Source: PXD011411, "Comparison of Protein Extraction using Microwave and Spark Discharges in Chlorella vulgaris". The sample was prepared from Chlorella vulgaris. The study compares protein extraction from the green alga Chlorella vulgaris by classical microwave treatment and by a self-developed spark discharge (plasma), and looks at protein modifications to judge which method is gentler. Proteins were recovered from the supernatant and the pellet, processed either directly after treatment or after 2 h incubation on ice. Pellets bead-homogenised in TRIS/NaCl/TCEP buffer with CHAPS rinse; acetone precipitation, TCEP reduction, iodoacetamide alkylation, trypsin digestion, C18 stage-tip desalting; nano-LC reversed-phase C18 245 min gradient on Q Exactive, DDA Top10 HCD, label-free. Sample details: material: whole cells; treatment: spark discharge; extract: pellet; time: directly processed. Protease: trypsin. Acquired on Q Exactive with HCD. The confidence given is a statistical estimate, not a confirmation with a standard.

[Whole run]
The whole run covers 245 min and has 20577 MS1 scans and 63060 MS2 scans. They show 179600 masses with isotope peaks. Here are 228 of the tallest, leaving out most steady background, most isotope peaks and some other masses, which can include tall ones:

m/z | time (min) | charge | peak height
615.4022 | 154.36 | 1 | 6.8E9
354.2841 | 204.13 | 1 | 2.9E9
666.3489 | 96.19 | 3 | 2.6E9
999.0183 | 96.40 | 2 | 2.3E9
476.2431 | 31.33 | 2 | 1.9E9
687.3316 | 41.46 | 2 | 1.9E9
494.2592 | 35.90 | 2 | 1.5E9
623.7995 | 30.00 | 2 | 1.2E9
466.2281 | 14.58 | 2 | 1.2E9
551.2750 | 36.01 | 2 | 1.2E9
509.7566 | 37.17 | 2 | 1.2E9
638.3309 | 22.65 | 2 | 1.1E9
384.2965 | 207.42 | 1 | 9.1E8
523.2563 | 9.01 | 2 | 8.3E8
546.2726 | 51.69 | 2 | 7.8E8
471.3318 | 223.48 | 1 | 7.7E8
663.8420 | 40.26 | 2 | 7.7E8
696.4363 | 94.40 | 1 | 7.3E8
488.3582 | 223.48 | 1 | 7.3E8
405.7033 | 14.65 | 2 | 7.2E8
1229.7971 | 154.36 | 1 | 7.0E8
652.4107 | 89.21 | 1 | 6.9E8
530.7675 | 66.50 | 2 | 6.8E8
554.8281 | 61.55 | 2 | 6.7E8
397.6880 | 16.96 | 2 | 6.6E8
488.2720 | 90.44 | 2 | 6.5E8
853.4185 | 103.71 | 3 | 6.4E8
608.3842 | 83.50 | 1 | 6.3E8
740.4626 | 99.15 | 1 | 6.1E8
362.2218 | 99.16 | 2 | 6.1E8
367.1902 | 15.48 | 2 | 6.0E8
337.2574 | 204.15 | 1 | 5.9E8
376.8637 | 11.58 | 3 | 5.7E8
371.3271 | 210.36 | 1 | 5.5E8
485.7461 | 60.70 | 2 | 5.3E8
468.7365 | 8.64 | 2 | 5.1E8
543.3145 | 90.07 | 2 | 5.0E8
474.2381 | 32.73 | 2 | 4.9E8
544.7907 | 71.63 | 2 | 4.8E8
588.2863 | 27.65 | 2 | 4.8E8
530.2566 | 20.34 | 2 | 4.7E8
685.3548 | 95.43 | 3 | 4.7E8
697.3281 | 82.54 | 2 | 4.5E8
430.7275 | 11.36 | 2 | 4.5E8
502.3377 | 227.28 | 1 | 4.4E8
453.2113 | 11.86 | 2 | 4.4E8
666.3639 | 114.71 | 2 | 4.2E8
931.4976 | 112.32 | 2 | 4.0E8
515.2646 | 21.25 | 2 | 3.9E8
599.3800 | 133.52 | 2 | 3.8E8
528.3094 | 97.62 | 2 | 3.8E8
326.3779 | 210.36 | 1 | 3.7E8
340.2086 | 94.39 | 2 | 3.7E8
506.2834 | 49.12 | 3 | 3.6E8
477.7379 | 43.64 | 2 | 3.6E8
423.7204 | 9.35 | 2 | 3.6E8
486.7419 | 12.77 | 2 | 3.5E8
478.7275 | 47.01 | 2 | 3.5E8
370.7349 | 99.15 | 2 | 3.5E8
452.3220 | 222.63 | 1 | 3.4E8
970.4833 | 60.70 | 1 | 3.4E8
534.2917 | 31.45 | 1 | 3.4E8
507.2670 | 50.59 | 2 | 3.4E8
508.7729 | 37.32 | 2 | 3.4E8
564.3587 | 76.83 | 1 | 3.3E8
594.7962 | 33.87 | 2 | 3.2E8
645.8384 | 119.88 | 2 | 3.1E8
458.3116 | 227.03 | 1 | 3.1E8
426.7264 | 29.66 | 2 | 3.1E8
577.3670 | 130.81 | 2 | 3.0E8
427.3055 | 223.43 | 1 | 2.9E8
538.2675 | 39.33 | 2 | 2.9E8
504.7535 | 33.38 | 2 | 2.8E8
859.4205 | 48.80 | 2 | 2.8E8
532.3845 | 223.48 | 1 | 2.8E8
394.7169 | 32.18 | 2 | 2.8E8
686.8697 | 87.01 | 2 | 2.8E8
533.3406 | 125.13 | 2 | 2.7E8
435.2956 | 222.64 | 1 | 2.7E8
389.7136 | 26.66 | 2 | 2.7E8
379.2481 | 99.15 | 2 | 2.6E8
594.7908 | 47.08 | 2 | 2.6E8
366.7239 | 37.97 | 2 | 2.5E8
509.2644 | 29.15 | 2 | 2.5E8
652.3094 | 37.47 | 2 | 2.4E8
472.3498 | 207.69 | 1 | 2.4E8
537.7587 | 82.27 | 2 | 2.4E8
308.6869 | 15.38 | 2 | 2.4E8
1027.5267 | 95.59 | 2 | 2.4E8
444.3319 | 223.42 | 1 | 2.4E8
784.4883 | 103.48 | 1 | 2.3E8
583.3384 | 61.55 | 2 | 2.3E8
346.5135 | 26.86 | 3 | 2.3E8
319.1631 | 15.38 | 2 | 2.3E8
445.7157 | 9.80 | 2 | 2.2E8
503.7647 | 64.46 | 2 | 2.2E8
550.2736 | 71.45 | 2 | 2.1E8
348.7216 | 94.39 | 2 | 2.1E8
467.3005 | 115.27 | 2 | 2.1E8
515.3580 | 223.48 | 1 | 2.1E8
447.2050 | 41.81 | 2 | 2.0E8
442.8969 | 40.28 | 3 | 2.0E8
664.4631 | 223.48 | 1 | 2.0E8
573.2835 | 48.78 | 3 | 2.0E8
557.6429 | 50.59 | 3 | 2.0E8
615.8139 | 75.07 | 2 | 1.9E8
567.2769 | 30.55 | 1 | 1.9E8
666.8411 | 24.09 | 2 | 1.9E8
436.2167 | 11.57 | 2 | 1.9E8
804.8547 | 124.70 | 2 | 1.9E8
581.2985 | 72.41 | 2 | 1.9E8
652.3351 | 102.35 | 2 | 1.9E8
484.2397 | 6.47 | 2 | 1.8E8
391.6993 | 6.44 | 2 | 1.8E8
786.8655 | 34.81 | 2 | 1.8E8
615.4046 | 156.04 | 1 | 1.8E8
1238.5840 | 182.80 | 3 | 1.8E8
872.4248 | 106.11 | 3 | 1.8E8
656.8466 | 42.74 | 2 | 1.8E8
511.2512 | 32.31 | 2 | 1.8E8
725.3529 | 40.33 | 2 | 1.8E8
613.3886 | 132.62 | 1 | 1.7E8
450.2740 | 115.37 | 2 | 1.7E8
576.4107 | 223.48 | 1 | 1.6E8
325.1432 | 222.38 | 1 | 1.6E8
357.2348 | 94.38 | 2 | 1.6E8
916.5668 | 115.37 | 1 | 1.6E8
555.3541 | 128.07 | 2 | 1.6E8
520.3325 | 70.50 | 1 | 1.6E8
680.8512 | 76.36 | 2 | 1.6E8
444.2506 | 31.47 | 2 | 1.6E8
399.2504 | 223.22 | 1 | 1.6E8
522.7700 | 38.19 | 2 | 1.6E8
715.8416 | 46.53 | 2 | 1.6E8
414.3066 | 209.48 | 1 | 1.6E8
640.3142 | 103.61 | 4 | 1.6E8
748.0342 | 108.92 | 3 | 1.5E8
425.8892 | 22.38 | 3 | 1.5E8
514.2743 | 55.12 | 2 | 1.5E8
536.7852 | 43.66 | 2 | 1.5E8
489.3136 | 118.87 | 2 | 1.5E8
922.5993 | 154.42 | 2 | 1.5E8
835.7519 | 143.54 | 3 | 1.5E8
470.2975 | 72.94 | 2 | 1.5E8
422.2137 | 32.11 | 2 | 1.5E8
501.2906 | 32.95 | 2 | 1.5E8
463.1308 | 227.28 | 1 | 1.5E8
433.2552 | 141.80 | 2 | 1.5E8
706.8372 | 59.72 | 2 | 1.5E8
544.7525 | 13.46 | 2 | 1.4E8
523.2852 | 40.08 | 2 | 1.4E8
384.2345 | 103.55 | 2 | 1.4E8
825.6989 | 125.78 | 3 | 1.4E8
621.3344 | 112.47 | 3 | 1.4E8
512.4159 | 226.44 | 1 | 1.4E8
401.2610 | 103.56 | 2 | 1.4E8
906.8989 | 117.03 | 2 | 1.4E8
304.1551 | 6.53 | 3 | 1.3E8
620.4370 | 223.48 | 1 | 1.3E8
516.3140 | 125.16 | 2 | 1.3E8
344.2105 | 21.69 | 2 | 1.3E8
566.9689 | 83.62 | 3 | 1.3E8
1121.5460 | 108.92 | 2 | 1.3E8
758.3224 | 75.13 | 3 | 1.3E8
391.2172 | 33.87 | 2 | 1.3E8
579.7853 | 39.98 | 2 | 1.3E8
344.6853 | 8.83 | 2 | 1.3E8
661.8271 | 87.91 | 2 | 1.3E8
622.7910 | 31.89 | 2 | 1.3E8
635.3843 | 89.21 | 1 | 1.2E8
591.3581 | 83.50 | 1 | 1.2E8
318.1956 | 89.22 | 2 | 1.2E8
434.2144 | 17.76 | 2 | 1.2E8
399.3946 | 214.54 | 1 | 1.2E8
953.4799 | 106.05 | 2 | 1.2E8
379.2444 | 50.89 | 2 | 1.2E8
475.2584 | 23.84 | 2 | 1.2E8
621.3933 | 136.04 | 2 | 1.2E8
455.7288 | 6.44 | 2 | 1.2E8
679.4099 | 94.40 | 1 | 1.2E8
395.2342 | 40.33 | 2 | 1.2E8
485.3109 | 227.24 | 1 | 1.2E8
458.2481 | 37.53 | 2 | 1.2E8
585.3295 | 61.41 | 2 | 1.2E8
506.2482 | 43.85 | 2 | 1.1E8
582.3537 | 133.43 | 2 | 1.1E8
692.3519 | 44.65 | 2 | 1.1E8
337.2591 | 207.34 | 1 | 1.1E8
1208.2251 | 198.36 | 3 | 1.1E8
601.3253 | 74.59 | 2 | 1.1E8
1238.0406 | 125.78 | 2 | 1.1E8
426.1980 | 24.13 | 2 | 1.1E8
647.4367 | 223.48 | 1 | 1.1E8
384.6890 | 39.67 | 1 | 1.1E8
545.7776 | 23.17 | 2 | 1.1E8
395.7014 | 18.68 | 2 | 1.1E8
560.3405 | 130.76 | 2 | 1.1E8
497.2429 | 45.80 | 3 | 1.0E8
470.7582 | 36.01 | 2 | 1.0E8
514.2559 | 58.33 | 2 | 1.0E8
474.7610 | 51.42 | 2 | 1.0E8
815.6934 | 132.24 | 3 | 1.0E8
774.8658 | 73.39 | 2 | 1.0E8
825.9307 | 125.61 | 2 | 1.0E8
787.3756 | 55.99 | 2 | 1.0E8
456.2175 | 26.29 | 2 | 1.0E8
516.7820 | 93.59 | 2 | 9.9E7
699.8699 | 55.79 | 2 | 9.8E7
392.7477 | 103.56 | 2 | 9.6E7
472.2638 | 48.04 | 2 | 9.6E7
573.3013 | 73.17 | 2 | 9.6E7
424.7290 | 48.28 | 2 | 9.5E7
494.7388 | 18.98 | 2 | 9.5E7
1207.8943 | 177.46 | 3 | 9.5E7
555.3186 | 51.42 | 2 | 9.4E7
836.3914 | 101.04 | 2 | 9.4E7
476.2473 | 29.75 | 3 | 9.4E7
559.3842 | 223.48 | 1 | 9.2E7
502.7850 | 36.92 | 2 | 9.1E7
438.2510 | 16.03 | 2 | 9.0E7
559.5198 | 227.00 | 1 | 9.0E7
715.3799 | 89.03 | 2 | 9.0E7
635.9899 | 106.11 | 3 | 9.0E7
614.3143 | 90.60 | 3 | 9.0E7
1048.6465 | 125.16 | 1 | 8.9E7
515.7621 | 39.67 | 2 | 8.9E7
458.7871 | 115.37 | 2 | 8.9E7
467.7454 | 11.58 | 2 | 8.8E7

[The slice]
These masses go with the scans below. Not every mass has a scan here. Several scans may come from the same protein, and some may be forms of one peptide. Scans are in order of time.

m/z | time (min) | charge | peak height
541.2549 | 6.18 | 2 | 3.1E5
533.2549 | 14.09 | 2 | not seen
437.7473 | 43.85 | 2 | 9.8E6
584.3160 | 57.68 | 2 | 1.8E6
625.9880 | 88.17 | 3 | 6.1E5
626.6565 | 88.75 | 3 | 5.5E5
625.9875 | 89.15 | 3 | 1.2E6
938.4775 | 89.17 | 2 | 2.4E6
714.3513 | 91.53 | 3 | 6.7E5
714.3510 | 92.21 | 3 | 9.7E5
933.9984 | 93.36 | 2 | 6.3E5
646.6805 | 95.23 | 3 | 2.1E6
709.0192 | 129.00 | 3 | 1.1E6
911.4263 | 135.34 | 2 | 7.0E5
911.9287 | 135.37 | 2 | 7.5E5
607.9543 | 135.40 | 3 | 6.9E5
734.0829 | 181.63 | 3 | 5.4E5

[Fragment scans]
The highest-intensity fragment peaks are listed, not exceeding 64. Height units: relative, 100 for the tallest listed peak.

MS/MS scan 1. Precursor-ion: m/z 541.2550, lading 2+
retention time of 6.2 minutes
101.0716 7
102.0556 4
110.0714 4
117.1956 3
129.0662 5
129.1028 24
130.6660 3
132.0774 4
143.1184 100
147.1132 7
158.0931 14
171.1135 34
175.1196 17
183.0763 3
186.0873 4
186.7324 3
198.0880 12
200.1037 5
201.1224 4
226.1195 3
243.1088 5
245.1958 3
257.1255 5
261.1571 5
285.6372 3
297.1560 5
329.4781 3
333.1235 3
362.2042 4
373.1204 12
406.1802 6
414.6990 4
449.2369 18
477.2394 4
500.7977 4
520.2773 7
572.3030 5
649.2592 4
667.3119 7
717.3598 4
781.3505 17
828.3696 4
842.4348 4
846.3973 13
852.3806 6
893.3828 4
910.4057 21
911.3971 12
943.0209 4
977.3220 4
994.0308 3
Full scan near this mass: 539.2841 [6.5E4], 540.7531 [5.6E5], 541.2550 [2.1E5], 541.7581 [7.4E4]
Fragment ions: y1 at 147.1132; y2 at 261.1571; y3 at 362.2042; y4 at 449.2369; y5 at 520.2773; y6 at 667.3119; y7 at 781.3505; y8 at 910.4057; b2 at 171.1135; y1-H2O at 129.1028; y7-CH4SO at 717.3598; y8-CH4SO at 846.3973; a2 at 143.1184; internal NM[Oxidation]A at 333.1235; E immonium at 102.0556
Shortlist:
1. AVENM[Oxidation]ASTNK selected as M+1 | firm, 99%

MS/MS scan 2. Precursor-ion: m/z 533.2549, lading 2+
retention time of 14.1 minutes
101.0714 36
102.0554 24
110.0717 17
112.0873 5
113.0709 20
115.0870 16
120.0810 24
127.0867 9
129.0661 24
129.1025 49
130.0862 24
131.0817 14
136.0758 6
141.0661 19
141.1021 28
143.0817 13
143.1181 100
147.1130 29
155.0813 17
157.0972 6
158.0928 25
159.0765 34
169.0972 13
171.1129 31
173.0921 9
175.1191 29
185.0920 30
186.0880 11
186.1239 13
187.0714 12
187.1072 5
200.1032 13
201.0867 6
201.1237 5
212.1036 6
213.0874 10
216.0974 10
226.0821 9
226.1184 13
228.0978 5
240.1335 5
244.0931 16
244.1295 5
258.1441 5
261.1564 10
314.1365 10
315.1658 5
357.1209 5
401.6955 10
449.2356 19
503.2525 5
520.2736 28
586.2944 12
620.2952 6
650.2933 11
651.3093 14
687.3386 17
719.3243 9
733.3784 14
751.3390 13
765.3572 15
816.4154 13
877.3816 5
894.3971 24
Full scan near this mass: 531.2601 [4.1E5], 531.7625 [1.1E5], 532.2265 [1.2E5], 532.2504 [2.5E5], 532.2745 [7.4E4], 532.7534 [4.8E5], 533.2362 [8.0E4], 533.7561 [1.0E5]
Fragment ions: y1 at 147.1130; y2 at 261.1564; y4 at 449.2356; y5 at 520.2736; y6 at 651.3093; y7 at 765.3572; y8 at 894.3971; b2 at 171.1129; y1-H2O at 129.1025; y1-NH3 at 130.0862; y2-NH3 at 244.1295; a2 at 143.1181; E immonium at 102.0554
Shortlist:
1. AVENMASTNK selected as M+1 | firm, 99%

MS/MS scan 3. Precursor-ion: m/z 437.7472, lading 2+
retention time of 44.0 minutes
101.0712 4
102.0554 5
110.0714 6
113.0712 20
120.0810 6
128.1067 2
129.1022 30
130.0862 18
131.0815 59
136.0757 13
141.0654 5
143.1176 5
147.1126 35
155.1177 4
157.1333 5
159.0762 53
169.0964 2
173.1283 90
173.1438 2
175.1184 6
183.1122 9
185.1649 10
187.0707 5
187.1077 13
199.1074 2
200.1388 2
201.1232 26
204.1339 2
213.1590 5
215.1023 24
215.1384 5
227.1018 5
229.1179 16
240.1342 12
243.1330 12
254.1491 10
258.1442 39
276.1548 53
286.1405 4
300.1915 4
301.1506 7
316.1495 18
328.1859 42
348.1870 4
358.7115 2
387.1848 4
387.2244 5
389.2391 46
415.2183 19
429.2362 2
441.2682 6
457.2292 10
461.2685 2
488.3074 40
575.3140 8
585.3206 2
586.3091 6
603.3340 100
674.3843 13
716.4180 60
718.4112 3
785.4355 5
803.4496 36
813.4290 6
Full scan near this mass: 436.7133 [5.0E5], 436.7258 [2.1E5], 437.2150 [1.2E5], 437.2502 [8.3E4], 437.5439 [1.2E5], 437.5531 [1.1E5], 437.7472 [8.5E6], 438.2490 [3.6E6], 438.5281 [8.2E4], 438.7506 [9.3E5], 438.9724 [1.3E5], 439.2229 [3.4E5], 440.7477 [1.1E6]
Fragment ions: y1 at 147.1126; y2 at 276.1548; y3 at 389.2391; y4 at 488.3074; y5 at 603.3340; y6 at 716.4180; y6++ at 358.7115; y7 at 803.4496; b2 at 159.0762; b4 at 387.1848; y1-H2O at 129.1022; y1-NH3 at 130.0862; y2-H2O at 258.1442; y5-H2O at 585.3206; y5-NH3 at 586.3091; y7-H2O at 785.4355; b2-H2O at 141.0654; b3-H2O at 254.1491; a2 at 131.0815; parent-NH3++ at 429.2362; internal SI-CO at 173.1283; internal SI-H2O at 183.1122; internal VI-CO at 185.1649; internal DV-CO at 187.1077; internal SI at 201.1232; internal VI at 213.1590; internal DV at 215.1023; internal IE-CO at 215.1384; internal ID at 229.1179; internal IE at 243.1330; internal SID at 316.1495; internal IDV at 328.1859; internal SIDV at 415.2183; internal IDVI at 441.2682; internal DVIE at 457.2292; E immonium at 102.0554
Shortlist:
1. ASIDVIEK | firm, 99%

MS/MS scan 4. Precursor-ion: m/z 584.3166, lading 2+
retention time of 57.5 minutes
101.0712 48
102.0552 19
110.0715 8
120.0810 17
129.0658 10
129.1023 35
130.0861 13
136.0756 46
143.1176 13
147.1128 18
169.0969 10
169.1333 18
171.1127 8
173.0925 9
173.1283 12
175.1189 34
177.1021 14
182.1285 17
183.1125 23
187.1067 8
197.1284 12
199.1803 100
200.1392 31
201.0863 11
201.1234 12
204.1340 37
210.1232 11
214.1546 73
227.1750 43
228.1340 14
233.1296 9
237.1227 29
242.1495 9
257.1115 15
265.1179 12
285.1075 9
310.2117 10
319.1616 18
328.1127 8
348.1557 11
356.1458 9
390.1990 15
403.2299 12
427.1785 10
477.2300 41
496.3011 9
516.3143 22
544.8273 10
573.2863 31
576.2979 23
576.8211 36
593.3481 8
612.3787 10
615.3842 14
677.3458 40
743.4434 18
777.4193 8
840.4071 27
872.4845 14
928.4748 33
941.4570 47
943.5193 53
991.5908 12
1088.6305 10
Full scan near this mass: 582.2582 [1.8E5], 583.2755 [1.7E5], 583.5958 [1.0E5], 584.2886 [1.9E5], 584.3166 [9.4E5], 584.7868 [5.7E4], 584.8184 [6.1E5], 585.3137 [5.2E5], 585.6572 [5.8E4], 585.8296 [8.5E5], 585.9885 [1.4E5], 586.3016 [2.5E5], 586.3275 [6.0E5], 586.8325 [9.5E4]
Fragment ions: y1 at 147.1128; y2 at 204.1340; y3 at 319.1616; y4 at 390.1990; y5 at 477.2300; y6 at 576.2979; y7 at 677.3458; y8 at 840.4071; y9 at 941.4570; b2 at 227.1750; y1-H2O at 129.1023; y1-NH3 at 130.0861; y2-NH3 at 187.1067; b3-H2O at 310.2117; a2 at 199.1803; Y immonium at 136.0756
Shortlist:
1. LLTYTVSADGK | firm, 99%

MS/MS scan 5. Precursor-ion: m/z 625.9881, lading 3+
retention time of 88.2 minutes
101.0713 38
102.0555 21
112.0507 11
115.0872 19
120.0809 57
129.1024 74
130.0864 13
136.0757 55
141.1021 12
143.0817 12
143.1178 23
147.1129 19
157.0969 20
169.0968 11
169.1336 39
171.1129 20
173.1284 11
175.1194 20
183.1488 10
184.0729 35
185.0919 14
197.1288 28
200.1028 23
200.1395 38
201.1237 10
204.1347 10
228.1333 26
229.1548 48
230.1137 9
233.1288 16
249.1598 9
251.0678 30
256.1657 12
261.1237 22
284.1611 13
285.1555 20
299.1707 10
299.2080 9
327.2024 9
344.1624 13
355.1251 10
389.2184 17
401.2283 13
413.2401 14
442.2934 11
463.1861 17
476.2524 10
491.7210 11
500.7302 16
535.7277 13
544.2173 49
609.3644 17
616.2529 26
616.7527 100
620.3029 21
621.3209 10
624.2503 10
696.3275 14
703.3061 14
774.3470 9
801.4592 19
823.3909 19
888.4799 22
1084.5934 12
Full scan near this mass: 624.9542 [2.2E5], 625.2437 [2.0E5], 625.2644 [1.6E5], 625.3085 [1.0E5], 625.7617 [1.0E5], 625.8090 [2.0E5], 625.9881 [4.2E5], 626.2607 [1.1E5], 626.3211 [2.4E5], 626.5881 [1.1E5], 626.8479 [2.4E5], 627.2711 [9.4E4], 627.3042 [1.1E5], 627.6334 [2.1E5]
Fragment ions: y2 at 229.1548; y4 at 413.2401; y7 at 801.4592; y7++ at 401.2283; y8 at 888.4799; y10 at 1084.5934; b7-H2O at 703.3061; b8-H2O at 774.3470; a1 at 102.0555; parent-NH3+++ at 620.3029; internal PVS at 284.1611; internal PYK at 389.2184; internal SPYK at 476.2524; Q immonium at 101.0713; F immonium at 120.0809; Y immonium at 136.0757
Shortlist:
1. EGTSFQAAPVSPYKPSPL | good, 90%

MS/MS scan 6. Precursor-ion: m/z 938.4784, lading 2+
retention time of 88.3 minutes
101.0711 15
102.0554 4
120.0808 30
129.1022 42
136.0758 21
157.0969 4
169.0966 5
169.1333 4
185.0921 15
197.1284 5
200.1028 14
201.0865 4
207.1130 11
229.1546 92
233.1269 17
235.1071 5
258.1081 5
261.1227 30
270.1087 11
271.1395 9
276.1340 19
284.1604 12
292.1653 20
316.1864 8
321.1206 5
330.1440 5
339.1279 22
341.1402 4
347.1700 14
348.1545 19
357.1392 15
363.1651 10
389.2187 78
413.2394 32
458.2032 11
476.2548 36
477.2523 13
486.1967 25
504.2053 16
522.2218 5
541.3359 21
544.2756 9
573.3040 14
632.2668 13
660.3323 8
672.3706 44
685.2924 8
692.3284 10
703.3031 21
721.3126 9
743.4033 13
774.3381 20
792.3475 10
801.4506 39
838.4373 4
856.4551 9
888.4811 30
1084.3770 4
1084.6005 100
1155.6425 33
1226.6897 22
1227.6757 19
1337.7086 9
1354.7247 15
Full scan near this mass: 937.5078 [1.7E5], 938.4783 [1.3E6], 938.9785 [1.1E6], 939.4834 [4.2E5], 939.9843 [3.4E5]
The same neutral mass as scan 5, in a different charge state and at about the same time. The peaks in common include scan 5's y2, y4, y7, y8 and y10.
Fragment ions: y2 at 229.1546; y3 at 316.1864; y4 at 413.2394; y5 at 541.3359; y7 at 801.4506; y8 at 888.4811; y10 at 1084.6005; y11 at 1155.6425; y12 at 1226.6897; y13 at 1354.7247; b5 at 522.2218; b7 at 721.3126; b8 at 792.3475; y13-NH3 at 1337.7086; b3-H2O at 270.1087; b4-H2O at 357.1392; b5-H2O at 504.2053; b6-H2O at 632.2668; b7-H2O at 703.3031; b8-H2O at 774.3381; a1 at 102.0554; internal SP-CO at 157.0969; internal AP at 169.0966; internal PV-CO at 169.1333; internal SP at 185.0921; internal PV at 197.1284; internal QA at 200.1028; internal SF-CO at 207.1130; internal PY-CO at 233.1269; internal SF at 235.1071; internal PY at 261.1227; internal QAA at 271.1395; internal FQ at 276.1340; internal PVS at 284.1604; internal YK at 292.1653; internal SPY-H2O at 330.1440; internal FQA at 347.1700; internal SPY at 348.1545; internal SFQ at 363.1651; internal PYK at 389.2187; internal PVSPY at 544.2756; internal PYKPS at 573.3040; internal PVSPYK at 672.3706; Q immonium at 101.0711; F immonium at 120.0808; Y immonium at 136.0758
Shortlist:
1. EGTSFQAAPVSPYKPSPL | firm, 99%

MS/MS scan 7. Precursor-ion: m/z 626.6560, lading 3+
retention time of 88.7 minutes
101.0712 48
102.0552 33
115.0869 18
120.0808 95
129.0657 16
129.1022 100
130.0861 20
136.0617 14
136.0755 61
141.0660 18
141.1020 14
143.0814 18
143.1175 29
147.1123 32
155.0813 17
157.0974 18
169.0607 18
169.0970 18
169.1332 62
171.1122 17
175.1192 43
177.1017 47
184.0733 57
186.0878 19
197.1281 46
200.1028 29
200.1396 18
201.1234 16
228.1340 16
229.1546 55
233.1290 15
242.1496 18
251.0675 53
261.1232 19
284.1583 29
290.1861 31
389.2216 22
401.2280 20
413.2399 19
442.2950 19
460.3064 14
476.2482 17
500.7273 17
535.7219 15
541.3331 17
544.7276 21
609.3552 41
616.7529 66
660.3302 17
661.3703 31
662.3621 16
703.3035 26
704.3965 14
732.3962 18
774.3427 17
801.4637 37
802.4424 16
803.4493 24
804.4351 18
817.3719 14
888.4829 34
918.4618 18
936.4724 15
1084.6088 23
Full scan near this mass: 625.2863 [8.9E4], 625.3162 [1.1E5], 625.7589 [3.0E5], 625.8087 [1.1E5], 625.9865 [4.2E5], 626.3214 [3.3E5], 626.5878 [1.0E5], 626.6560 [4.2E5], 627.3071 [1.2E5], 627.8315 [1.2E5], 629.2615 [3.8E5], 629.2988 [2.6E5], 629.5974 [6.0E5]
Fragment ions: y2 at 229.1546; y4 at 413.2399; y5 at 541.3331; y6 at 704.3965; y7++ at 401.2280; y8 at 888.4829; y10 at 1084.6088; b2-H2O at 169.0607; b7-H2O at 703.3035; b8-H2O at 774.3427; a1 at 102.0552; internal PVS at 284.1583; internal PYK at 389.2216; internal SPYK at 476.2482; Q immonium at 101.0712; F immonium at 120.0808; Y immonium at 136.0755
Shortlist:
1. EGTSFQAAPVSPYKPSPL selected as M+2 | good, 90%

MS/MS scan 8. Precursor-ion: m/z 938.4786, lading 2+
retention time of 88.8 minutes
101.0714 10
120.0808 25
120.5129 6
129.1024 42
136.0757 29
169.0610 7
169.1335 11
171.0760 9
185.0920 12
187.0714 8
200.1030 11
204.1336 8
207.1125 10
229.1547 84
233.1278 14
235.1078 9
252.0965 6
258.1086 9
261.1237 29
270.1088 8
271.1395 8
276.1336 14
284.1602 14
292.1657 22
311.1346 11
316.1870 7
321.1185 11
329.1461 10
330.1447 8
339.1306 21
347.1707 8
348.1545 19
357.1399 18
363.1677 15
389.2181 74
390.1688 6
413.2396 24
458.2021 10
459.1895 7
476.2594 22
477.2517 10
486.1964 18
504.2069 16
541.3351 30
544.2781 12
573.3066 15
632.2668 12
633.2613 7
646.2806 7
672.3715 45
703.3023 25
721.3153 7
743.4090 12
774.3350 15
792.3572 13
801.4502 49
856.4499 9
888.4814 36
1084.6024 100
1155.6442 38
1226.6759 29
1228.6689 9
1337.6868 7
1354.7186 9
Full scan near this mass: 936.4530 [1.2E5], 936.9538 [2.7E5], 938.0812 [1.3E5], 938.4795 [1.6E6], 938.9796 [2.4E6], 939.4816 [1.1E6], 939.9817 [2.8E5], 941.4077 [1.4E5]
The same neutral mass as scan 5, in a different charge state. The peaks in common include that scan's y2, y4, y7, y8 and y10.
Fragment ions: y2 at 229.1547; y3 at 316.1870; y4 at 413.2396; y5 at 541.3351; y7 at 801.4502; y8 at 888.4814; y10 at 1084.6024; y11 at 1155.6442; y12 at 1226.6759; b2 at 187.0714; b7 at 721.3153; b8 at 792.3572; b2-H2O at 169.0610; b3-H2O at 270.1088; b4-H2O at 357.1399; b5-H2O at 504.2069; b6-H2O at 632.2668; b7-H2O at 703.3023; b8-H2O at 774.3350; internal SP at 185.0920; internal QA at 200.1030; internal SF-CO at 207.1125; internal PY-CO at 233.1278; internal SF at 235.1078; internal PY at 261.1237; internal QAA at 271.1395; internal FQ at 276.1336; internal PVS at 284.1602; internal YK at 292.1657; internal SPY-H2O at 330.1447; internal FQA at 347.1707; internal SPY at 348.1545; internal SFQ at 363.1677; internal PYK at 389.2181; internal PVSPY at 544.2781; internal PYKPS at 573.3066; internal PVSPYK at 672.3715; Q immonium at 101.0714; F immonium at 120.0808; Y immonium at 136.0757
Shortlist:
1. EGTSFQAAPVSPYKPSPL | firm, 99%

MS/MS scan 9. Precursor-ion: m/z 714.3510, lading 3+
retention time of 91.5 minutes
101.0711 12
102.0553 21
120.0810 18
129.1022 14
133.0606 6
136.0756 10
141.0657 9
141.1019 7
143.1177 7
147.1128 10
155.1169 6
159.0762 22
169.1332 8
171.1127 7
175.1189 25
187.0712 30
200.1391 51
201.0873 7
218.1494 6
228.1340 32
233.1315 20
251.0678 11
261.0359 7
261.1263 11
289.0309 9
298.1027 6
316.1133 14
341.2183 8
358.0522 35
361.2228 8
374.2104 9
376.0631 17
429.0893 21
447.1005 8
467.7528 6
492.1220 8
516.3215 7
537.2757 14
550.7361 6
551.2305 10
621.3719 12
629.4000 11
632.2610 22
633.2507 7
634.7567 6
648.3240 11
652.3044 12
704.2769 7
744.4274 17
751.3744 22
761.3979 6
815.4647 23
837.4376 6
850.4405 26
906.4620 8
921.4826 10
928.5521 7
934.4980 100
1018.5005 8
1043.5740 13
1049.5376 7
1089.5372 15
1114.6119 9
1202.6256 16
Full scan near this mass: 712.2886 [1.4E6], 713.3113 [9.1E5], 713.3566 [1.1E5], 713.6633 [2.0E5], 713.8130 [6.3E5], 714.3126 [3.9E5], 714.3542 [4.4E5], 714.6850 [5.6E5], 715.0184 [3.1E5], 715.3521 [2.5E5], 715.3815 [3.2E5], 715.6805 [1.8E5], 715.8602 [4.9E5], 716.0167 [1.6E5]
Fragment ions: y1 at 175.1189; y4 at 537.2757; y5 at 652.3044; y6 at 751.3744; y7 at 850.4405; y8 at 921.4826; y9 at 1049.5376; b2 at 261.1263; b3 at 374.2104; a2 at 233.1315; Q immonium at 101.0711; E immonium at 102.0553; Y immonium at 136.0756
Shortlist:
1. M[Oxidation]ILGQSVEAM[Oxidation]QAVVDYAQR | firm, 99%

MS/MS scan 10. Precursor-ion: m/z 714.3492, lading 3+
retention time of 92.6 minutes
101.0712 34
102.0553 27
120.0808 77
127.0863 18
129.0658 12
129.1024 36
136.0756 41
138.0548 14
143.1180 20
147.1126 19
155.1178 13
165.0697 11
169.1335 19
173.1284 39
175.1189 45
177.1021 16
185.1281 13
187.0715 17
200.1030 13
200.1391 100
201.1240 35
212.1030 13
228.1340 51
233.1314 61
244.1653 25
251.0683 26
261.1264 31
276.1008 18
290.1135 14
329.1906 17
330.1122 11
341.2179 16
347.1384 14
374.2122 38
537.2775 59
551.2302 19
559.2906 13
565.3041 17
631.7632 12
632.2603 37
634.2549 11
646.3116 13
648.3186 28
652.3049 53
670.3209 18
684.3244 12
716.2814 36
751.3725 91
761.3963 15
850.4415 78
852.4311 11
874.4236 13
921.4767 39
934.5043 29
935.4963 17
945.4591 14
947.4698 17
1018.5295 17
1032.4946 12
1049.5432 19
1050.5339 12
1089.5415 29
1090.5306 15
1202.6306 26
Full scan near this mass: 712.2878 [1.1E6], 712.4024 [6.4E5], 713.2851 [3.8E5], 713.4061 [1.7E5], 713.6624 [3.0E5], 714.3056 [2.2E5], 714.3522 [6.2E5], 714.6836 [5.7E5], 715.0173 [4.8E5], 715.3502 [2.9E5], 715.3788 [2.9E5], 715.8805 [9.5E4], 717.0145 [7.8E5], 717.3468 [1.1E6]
The same precursor as scan 9. Recurring here: that scan's b3, y1, y4, y5, y6, y7, y8 and y9.
Fragment ions: y1 at 175.1189; y4 at 537.2775; y5 at 652.3049; y6 at 751.3725; y7 at 850.4415; y8 at 921.4767; y9 at 1049.5432; b2 at 261.1264; b3 at 374.2122; b5 at 559.2906; a2 at 233.1314; internal AM[Oxidation]Q at 347.1384; Q immonium at 101.0712; E immonium at 102.0553; Y immonium at 136.0756
Shortlist:
1. M[Oxidation]ILGQSVEAM[Oxidation]QAVVDYAQR | firm, 99%

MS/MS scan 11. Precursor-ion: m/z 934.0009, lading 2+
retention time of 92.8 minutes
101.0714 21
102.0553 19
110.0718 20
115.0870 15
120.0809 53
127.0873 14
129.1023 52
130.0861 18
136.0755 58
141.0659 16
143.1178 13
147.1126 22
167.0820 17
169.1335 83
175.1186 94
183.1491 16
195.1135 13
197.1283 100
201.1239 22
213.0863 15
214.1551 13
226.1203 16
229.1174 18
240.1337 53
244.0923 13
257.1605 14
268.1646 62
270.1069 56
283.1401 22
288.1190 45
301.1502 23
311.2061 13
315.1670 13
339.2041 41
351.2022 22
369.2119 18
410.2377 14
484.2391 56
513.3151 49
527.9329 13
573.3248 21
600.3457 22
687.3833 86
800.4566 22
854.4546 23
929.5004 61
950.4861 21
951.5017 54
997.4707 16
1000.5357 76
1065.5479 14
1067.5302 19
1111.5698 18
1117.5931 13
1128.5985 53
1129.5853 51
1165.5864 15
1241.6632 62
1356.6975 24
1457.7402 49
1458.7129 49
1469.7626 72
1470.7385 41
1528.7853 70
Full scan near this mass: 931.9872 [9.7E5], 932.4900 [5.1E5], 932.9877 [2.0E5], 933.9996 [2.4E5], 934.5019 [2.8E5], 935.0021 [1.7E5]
Fragment ions: y1 at 175.1186; y5 at 513.3151; y6 at 600.3457; y7 at 687.3833; y8 at 800.4566; y9 at 929.5004; y10 at 1000.5357; y11 at 1128.5985; y12 at 1241.6632; y13 at 1356.6975; y14 at 1457.7402; y15 at 1528.7853; b3 at 240.1337; b4 at 339.2041; b5 at 410.2377; b11 at 1067.5302; y2-NH3 at 257.1605; y11-NH3 at 1111.5698; y17-NH3++ at 854.4546; a2 at 115.0870; a4 at 311.2061; internal APV at 268.1646; internal ATD-H2O at 270.1069; internal ATD at 288.1190; internal PVAT at 369.2119; internal PVATD at 484.2391; Q immonium at 101.0714; E immonium at 102.0553
Shortlist:
1. AAPVATDLQAELSSPAAVR | firm, 99%

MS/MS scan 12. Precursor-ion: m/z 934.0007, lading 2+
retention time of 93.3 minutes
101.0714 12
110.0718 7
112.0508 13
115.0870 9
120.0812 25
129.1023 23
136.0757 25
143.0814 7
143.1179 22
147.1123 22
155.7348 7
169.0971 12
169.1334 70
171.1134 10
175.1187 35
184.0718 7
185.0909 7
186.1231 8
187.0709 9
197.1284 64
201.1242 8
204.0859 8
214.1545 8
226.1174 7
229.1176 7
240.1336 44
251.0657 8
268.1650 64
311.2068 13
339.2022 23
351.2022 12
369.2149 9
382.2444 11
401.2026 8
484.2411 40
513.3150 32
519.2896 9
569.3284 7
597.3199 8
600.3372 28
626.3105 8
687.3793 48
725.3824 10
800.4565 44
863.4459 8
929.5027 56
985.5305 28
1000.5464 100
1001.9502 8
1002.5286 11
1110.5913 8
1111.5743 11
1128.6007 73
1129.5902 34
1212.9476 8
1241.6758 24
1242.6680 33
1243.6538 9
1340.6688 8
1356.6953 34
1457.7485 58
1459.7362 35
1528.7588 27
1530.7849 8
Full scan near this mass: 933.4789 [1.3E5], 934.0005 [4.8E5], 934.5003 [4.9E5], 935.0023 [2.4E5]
Same precursor as scan 11. The peaks in common include scan 11's y7, y8, y9, y10, y11, y12, y13 and y14.
Fragment ions: y1 at 175.1187; y5 at 513.3150; y6 at 600.3372; y7 at 687.3793; y8 at 800.4565; y9 at 929.5027; y10 at 1000.5464; y11 at 1128.6007; y12 at 1241.6758; y13 at 1356.6953; y14 at 1457.7485; b2 at 143.0814; b3 at 240.1336; b4 at 339.2022; b7 at 626.3105; y11-H2O at 1110.5913; y11-NH3 at 1111.5743; a2 at 115.0870; a4 at 311.2068; internal VA-CO at 143.1179; internal AP at 169.0971; internal PV-CO at 169.1334; internal VA at 171.1134; internal SP at 185.0909; internal PV at 197.1284; internal LS at 201.1242; internal DL at 229.1176; internal APV at 268.1650; internal PVAT at 369.2149; internal ATDL at 401.2026; internal PVATD at 484.2411; internal PVATDL at 597.3199; Q immonium at 101.0714
Shortlist:
1. AAPVATDLQAELSSPAAVR | firm, 99%

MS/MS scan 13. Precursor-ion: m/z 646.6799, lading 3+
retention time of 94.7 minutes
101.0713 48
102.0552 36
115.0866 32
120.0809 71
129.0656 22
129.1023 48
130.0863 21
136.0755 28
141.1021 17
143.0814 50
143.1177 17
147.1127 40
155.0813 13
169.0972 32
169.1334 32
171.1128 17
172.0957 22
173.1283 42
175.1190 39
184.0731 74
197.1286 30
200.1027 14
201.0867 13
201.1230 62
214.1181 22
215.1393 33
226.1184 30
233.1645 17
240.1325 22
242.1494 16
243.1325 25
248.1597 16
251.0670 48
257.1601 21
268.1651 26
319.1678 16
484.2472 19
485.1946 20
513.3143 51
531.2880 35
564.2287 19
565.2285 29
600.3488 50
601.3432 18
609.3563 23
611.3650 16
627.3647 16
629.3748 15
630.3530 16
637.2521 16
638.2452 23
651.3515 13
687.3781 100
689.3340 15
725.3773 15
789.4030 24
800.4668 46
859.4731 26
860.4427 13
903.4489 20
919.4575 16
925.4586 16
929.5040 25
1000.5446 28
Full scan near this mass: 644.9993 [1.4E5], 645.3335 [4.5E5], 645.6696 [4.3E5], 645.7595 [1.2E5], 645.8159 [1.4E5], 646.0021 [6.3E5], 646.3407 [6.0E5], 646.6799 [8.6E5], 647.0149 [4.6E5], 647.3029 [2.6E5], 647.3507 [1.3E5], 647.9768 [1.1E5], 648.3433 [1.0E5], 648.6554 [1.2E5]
Relative to scan 11, the neutral mass is about 71.03 Da heavier. Recurring here: that scan's y1, y5, y6, y7, y8, y9 and y10.
Fragment ions: y1 at 175.1190; y5 at 513.3143; y5++ at 257.1601; y6 at 600.3488; y7 at 687.3781; y8 at 800.4668; y9 at 929.5040; y10 at 1000.5446; b2 at 143.0814; b3 at 214.1181; a2 at 115.0866; internal AAP at 240.1325; internal AAV at 242.1494; internal APV at 268.1651; Q immonium at 101.0713; E immonium at 102.0552
Shortlist:
1. AAAPVATDLQAELSSPAAVR | good, 90%

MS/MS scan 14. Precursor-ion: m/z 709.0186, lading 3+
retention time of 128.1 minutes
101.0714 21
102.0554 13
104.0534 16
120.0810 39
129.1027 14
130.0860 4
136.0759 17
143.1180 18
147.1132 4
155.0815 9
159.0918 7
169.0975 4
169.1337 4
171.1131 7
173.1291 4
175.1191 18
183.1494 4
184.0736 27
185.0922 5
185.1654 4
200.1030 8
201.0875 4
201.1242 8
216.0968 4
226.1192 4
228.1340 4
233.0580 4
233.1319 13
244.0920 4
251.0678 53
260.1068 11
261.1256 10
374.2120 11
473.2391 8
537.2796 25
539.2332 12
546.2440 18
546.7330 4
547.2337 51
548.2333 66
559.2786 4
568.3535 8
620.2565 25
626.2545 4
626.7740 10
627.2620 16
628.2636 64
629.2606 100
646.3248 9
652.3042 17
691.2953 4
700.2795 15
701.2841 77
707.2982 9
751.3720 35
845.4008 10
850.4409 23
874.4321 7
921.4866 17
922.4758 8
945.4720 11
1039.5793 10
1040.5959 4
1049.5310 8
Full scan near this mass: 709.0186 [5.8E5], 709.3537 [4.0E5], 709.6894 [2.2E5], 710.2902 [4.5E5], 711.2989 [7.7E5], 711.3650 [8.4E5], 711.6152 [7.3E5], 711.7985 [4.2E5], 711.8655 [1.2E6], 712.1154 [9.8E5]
Compared with scan 10, this peptide measures about 15.99 Da lighter. Shared peaks include scan 10's b3, y1, y4, y5, y6, y7, y8 and y9.
Fragment ions: y1 at 175.1191; y4 at 537.2796; y5 at 652.3042; y6 at 751.3720; y7 at 850.4409; y8 at 921.4866; y9 at 1049.5310; b2 at 261.1256; b3 at 374.2120; b6 at 646.3248; b8 at 874.4321; b9 at 945.4720; a2 at 233.1319; Q immonium at 101.0714; E immonium at 102.0554; M immonium at 104.0534; Y immonium at 136.0759
Shortlist:
1. M[Oxidation]ILGQSVEAMQAVVDYAQR | firm, 99%

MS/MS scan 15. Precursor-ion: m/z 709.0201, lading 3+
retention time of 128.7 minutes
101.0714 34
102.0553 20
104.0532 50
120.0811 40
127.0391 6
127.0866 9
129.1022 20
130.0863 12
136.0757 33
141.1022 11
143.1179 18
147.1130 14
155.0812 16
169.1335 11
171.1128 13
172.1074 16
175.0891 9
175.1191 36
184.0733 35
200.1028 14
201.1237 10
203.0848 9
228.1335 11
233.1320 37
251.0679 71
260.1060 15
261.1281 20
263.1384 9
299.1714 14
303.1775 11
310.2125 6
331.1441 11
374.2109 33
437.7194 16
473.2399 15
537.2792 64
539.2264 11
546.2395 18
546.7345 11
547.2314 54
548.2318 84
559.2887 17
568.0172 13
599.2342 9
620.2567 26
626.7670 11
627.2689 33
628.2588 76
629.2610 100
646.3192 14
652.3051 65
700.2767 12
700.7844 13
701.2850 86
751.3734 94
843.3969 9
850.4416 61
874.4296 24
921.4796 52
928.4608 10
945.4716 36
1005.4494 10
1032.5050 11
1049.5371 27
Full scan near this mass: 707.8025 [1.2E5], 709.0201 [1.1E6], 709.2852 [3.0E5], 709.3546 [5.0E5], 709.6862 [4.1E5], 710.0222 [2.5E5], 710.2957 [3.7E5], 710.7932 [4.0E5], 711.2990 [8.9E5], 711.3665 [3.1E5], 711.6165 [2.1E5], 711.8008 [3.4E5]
Same precursor as scan 14. The peaks in common include scan 14's b9, y1, y4, y5, y6, y7, y8 and y9.
Fragment ions: y1 at 175.1191; y2 at 303.1775; y4 at 537.2792; y5 at 652.3051; y6 at 751.3734; y7 at 850.4416; y8 at 921.4796; y9 at 1049.5371; b2 at 261.1281; b3 at 374.2109; b5 at 559.2887; b6 at 646.3192; b8 at 874.4296; b9 at 945.4716; y9-NH3 at 1032.5050; b3-CH4SO at 310.2125; a2 at 233.1320; internal LGQ at 299.1714; internal AMQ at 331.1441; Q immonium at 101.0714; E immonium at 102.0553; M immonium at 104.0532; Y immonium at 136.0757
Shortlist:
1. M[Oxidation]ILGQSVEAMQAVVDYAQR | firm, 99%

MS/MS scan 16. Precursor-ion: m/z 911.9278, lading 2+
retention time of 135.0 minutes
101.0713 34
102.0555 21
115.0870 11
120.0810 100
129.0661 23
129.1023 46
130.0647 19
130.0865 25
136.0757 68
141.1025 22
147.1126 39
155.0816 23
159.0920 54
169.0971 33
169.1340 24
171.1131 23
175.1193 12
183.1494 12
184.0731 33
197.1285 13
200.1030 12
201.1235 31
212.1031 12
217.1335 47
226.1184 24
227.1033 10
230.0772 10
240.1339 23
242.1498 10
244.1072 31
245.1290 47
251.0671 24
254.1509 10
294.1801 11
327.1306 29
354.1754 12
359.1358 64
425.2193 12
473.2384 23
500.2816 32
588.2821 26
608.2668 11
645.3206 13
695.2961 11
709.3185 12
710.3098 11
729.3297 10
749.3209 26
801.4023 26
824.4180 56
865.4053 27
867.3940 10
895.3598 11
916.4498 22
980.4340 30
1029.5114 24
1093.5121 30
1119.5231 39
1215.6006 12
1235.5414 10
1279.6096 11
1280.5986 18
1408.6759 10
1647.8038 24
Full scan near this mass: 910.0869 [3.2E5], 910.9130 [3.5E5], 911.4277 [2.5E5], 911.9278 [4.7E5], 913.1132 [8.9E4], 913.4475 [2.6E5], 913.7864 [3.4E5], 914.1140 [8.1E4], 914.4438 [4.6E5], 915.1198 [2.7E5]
Fragment ions: y1 at 147.1126; y5 at 608.2668; y6 at 709.3185; y8 at 865.4053; y9 at 980.4340; y10 at 1093.5121; y11 at 1279.6096; b2 at 244.1072; b3 at 359.1358; b6 at 729.3297; y1-H2O at 129.1023; y1-NH3 at 130.0865; y6-CH4SO at 645.3206; y11-CH4SO at 1215.6006; b7-H2O at 824.4180; Q immonium at 101.0713; E immonium at 102.0555; W immonium at 159.0920
Shortlist:
1. GWDLAWIDGVTGEM[Oxidation]QK selected as M+1 | firm, 99%

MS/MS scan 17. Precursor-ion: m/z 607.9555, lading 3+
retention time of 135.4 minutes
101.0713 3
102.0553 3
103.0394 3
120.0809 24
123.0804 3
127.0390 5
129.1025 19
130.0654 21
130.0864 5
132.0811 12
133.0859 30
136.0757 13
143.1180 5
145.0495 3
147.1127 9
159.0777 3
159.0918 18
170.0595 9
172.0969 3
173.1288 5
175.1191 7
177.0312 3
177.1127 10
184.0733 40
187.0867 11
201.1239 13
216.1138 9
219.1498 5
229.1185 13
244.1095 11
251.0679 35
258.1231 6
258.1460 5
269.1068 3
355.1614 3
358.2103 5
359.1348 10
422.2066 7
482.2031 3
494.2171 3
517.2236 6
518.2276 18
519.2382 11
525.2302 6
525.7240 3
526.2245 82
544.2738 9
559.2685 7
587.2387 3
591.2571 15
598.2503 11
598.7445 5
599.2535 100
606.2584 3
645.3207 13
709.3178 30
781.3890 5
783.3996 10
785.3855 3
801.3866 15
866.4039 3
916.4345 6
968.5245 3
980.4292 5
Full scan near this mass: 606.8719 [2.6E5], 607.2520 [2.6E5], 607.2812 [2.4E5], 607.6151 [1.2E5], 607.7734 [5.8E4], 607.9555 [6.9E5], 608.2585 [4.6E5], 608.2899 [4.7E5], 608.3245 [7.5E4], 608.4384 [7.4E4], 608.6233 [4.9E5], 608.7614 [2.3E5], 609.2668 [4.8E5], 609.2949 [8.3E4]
Fragment ions: y1 at 147.1127; y3 at 422.2066; y6 at 709.3178; y6++ at 355.1614; y9 at 980.4292; b2 at 244.1095; b3 at 359.1348; y1-H2O at 129.1025; y1-NH3 at 130.0864; y2-NH3 at 258.1460; y3-CH4SO at 358.2103; y5-CH4SO at 544.2738; y6-CH4SO at 645.3207; y9-CH4SO at 916.4345; y9-NH3++ at 482.2031; a2 at 216.1138; Q immonium at 101.0713; E immonium at 102.0553; W immonium at 159.0918
Shortlist:
1. GWDLAWIDGVTGEM[Oxidation]QK | good, 90%

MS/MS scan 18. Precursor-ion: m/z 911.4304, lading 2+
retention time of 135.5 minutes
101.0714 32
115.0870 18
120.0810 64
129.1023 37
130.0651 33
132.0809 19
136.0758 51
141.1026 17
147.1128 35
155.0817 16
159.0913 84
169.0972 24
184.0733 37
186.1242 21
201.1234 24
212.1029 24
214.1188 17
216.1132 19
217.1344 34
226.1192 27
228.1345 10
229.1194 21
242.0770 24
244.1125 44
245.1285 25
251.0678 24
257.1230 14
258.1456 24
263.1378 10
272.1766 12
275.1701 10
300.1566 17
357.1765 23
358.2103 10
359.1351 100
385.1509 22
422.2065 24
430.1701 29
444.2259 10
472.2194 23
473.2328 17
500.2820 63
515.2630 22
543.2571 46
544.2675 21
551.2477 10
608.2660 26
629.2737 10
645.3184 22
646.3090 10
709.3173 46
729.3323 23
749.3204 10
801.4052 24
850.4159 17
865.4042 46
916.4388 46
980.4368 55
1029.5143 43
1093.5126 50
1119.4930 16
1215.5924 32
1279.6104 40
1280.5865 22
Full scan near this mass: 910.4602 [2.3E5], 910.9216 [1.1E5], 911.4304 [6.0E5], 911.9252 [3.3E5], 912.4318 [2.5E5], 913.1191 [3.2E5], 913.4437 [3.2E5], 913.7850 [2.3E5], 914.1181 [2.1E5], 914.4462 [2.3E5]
The same neutral mass as scan 17, at another charge and at about the same time. Shared peaks include scan 17's b2, b3, y1, y3, y6 and y9.
Fragment ions: y1 at 147.1128; y2 at 275.1701; y3 at 422.2065; y4 at 551.2477; y5 at 608.2660; y6 at 709.3173; y8 at 865.4042; y9 at 980.4368; y10 at 1093.5126; y11 at 1279.6104; b2 at 244.1125; b3 at 359.1351; b4 at 472.2194; b5 at 543.2571; b6 at 729.3323; y1-H2O at 129.1023; y2-NH3 at 258.1456; y3-CH4SO at 358.2103; y6-CH4SO at 645.3184; y8-CH4SO at 801.4052; y9-CH4SO at 916.4388; y10-CH4SO at 1029.5143; y11-CH4SO at 1215.5924; a2 at 216.1132; a4 at 444.2259; a5 at 515.2630; internal DLA at 300.1566; Q immonium at 101.0714; W immonium at 159.0913
Shortlist:
1. GWDLAWIDGVTGEM[Oxidation]QK | firm, 99%

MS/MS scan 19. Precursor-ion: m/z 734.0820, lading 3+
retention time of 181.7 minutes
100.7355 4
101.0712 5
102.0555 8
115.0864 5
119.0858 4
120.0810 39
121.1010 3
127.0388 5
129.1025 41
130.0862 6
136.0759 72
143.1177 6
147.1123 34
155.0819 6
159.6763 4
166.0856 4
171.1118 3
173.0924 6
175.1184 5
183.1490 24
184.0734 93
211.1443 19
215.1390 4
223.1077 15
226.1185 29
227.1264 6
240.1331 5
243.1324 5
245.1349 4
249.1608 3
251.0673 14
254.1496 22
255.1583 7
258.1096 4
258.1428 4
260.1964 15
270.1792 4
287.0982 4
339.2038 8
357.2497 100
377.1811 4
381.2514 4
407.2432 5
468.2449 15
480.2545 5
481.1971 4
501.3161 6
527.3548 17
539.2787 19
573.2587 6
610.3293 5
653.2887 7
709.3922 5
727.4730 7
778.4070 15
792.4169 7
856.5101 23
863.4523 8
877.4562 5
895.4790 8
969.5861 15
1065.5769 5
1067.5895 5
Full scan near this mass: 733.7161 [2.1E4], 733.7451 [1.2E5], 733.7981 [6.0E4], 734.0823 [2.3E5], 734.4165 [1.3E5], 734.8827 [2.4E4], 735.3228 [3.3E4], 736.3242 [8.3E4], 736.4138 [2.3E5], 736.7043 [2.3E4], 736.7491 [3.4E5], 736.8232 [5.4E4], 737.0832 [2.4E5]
Fragment ions: y1 at 147.1123; y2 at 260.1964; y3 at 357.2497; y5 at 527.3548; y7 at 727.4730; y8 at 856.5101; y9 at 969.5861; b2 at 173.0924; b11 at 1067.5895; y1-H2O at 129.1025; y1-NH3 at 130.0862; b2-H2O at 155.0819; b3-H2O at 254.1496; b5-NH3 at 480.2545; b8-H2O at 792.4169; b9-H2O at 863.4523; internal AV-CO at 143.1177; internal AV at 171.1118; internal IP-CO at 183.1490; internal IP at 211.1443; internal IE-CO at 215.1390; internal PQ at 226.1185; internal AVS-H2O at 240.1331; internal IE at 243.1324; internal AVS at 258.1428; internal PQI at 339.2038; internal LGIP at 381.2514; internal PQIE at 468.2449; internal PQIEA at 539.2787; Q immonium at 101.0712; E immonium at 102.0555; Y immonium at 136.0759
Shortlist:
1. ATVPQIEAAVSYLESLGIPLK selected as M+1 | good, 90%

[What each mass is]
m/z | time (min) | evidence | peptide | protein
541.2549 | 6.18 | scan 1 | AVENM[Oxidation]ASTNK selected as M+1 | Uncharacterized protein (A0A9D4TUF2)
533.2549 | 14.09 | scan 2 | AVENMASTNK selected as M+1 | Uncharacterized protein (A0A9D4TUF2)
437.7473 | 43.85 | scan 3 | ASIDVIEK | Uncharacterized protein (A0A9D4TUF2)
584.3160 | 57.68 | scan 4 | LLTYTVSADGK | Uncharacterized protein (A0A9D4TUF2)
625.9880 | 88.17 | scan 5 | EGTSFQAAPVSPYKPSPL | Uncharacterized protein (A0A9D4TUF2)
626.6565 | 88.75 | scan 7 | EGTSFQAAPVSPYKPSPL selected as M+2 | Uncharacterized protein (A0A9D4TUF2)
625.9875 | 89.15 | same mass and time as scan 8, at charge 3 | EGTSFQAAPVSPYKPSPL | Uncharacterized protein (A0A9D4TUF2)
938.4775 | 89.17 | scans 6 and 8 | EGTSFQAAPVSPYKPSPL | Uncharacterized protein (A0A9D4TUF2)
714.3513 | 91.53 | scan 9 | M[Oxidation]ILGQSVEAM[Oxidation]QAVVDYAQR | Uncharacterized protein (A0A9D4TUF2)
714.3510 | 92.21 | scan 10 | M[Oxidation]ILGQSVEAM[Oxidation]QAVVDYAQR | Uncharacterized protein (A0A9D4TUF2)
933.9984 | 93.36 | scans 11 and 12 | AAPVATDLQAELSSPAAVR | Uncharacterized protein (A0A9D4TUF2)
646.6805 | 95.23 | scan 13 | AAAPVATDLQAELSSPAAVR | Uncharacterized protein (A0A9D4TUF2)
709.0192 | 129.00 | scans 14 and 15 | M[Oxidation]ILGQSVEAMQAVVDYAQR | Uncharacterized protein (A0A9D4TUF2)
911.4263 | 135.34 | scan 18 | GWDLAWIDGVTGEM[Oxidation]QK | Uncharacterized protein (A0A9D4TUF2)
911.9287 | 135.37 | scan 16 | GWDLAWIDGVTGEM[Oxidation]QK selected as M+1 | Uncharacterized protein (A0A9D4TUF2)
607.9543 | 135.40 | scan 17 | GWDLAWIDGVTGEM[Oxidation]QK | Uncharacterized protein (A0A9D4TUF2)
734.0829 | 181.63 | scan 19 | ATVPQIEAAVSYLESLGIPLK selected as M+1 | Uncharacterized protein (A0A9D4TUF2)

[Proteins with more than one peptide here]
- Scans 1, 2, 3, 4, 5, 6, 7, 8, 9, 10, 11, 12, 13, 14, 15, 16, 17, 18 and 19: 9 peptides of Uncharacterized protein (D9Q98_003643, A0A9D4TUF2). These scans cover residues 38-57, 64-79, 84-133, 151-161, 170-177 and 190-207 of its 207 residues.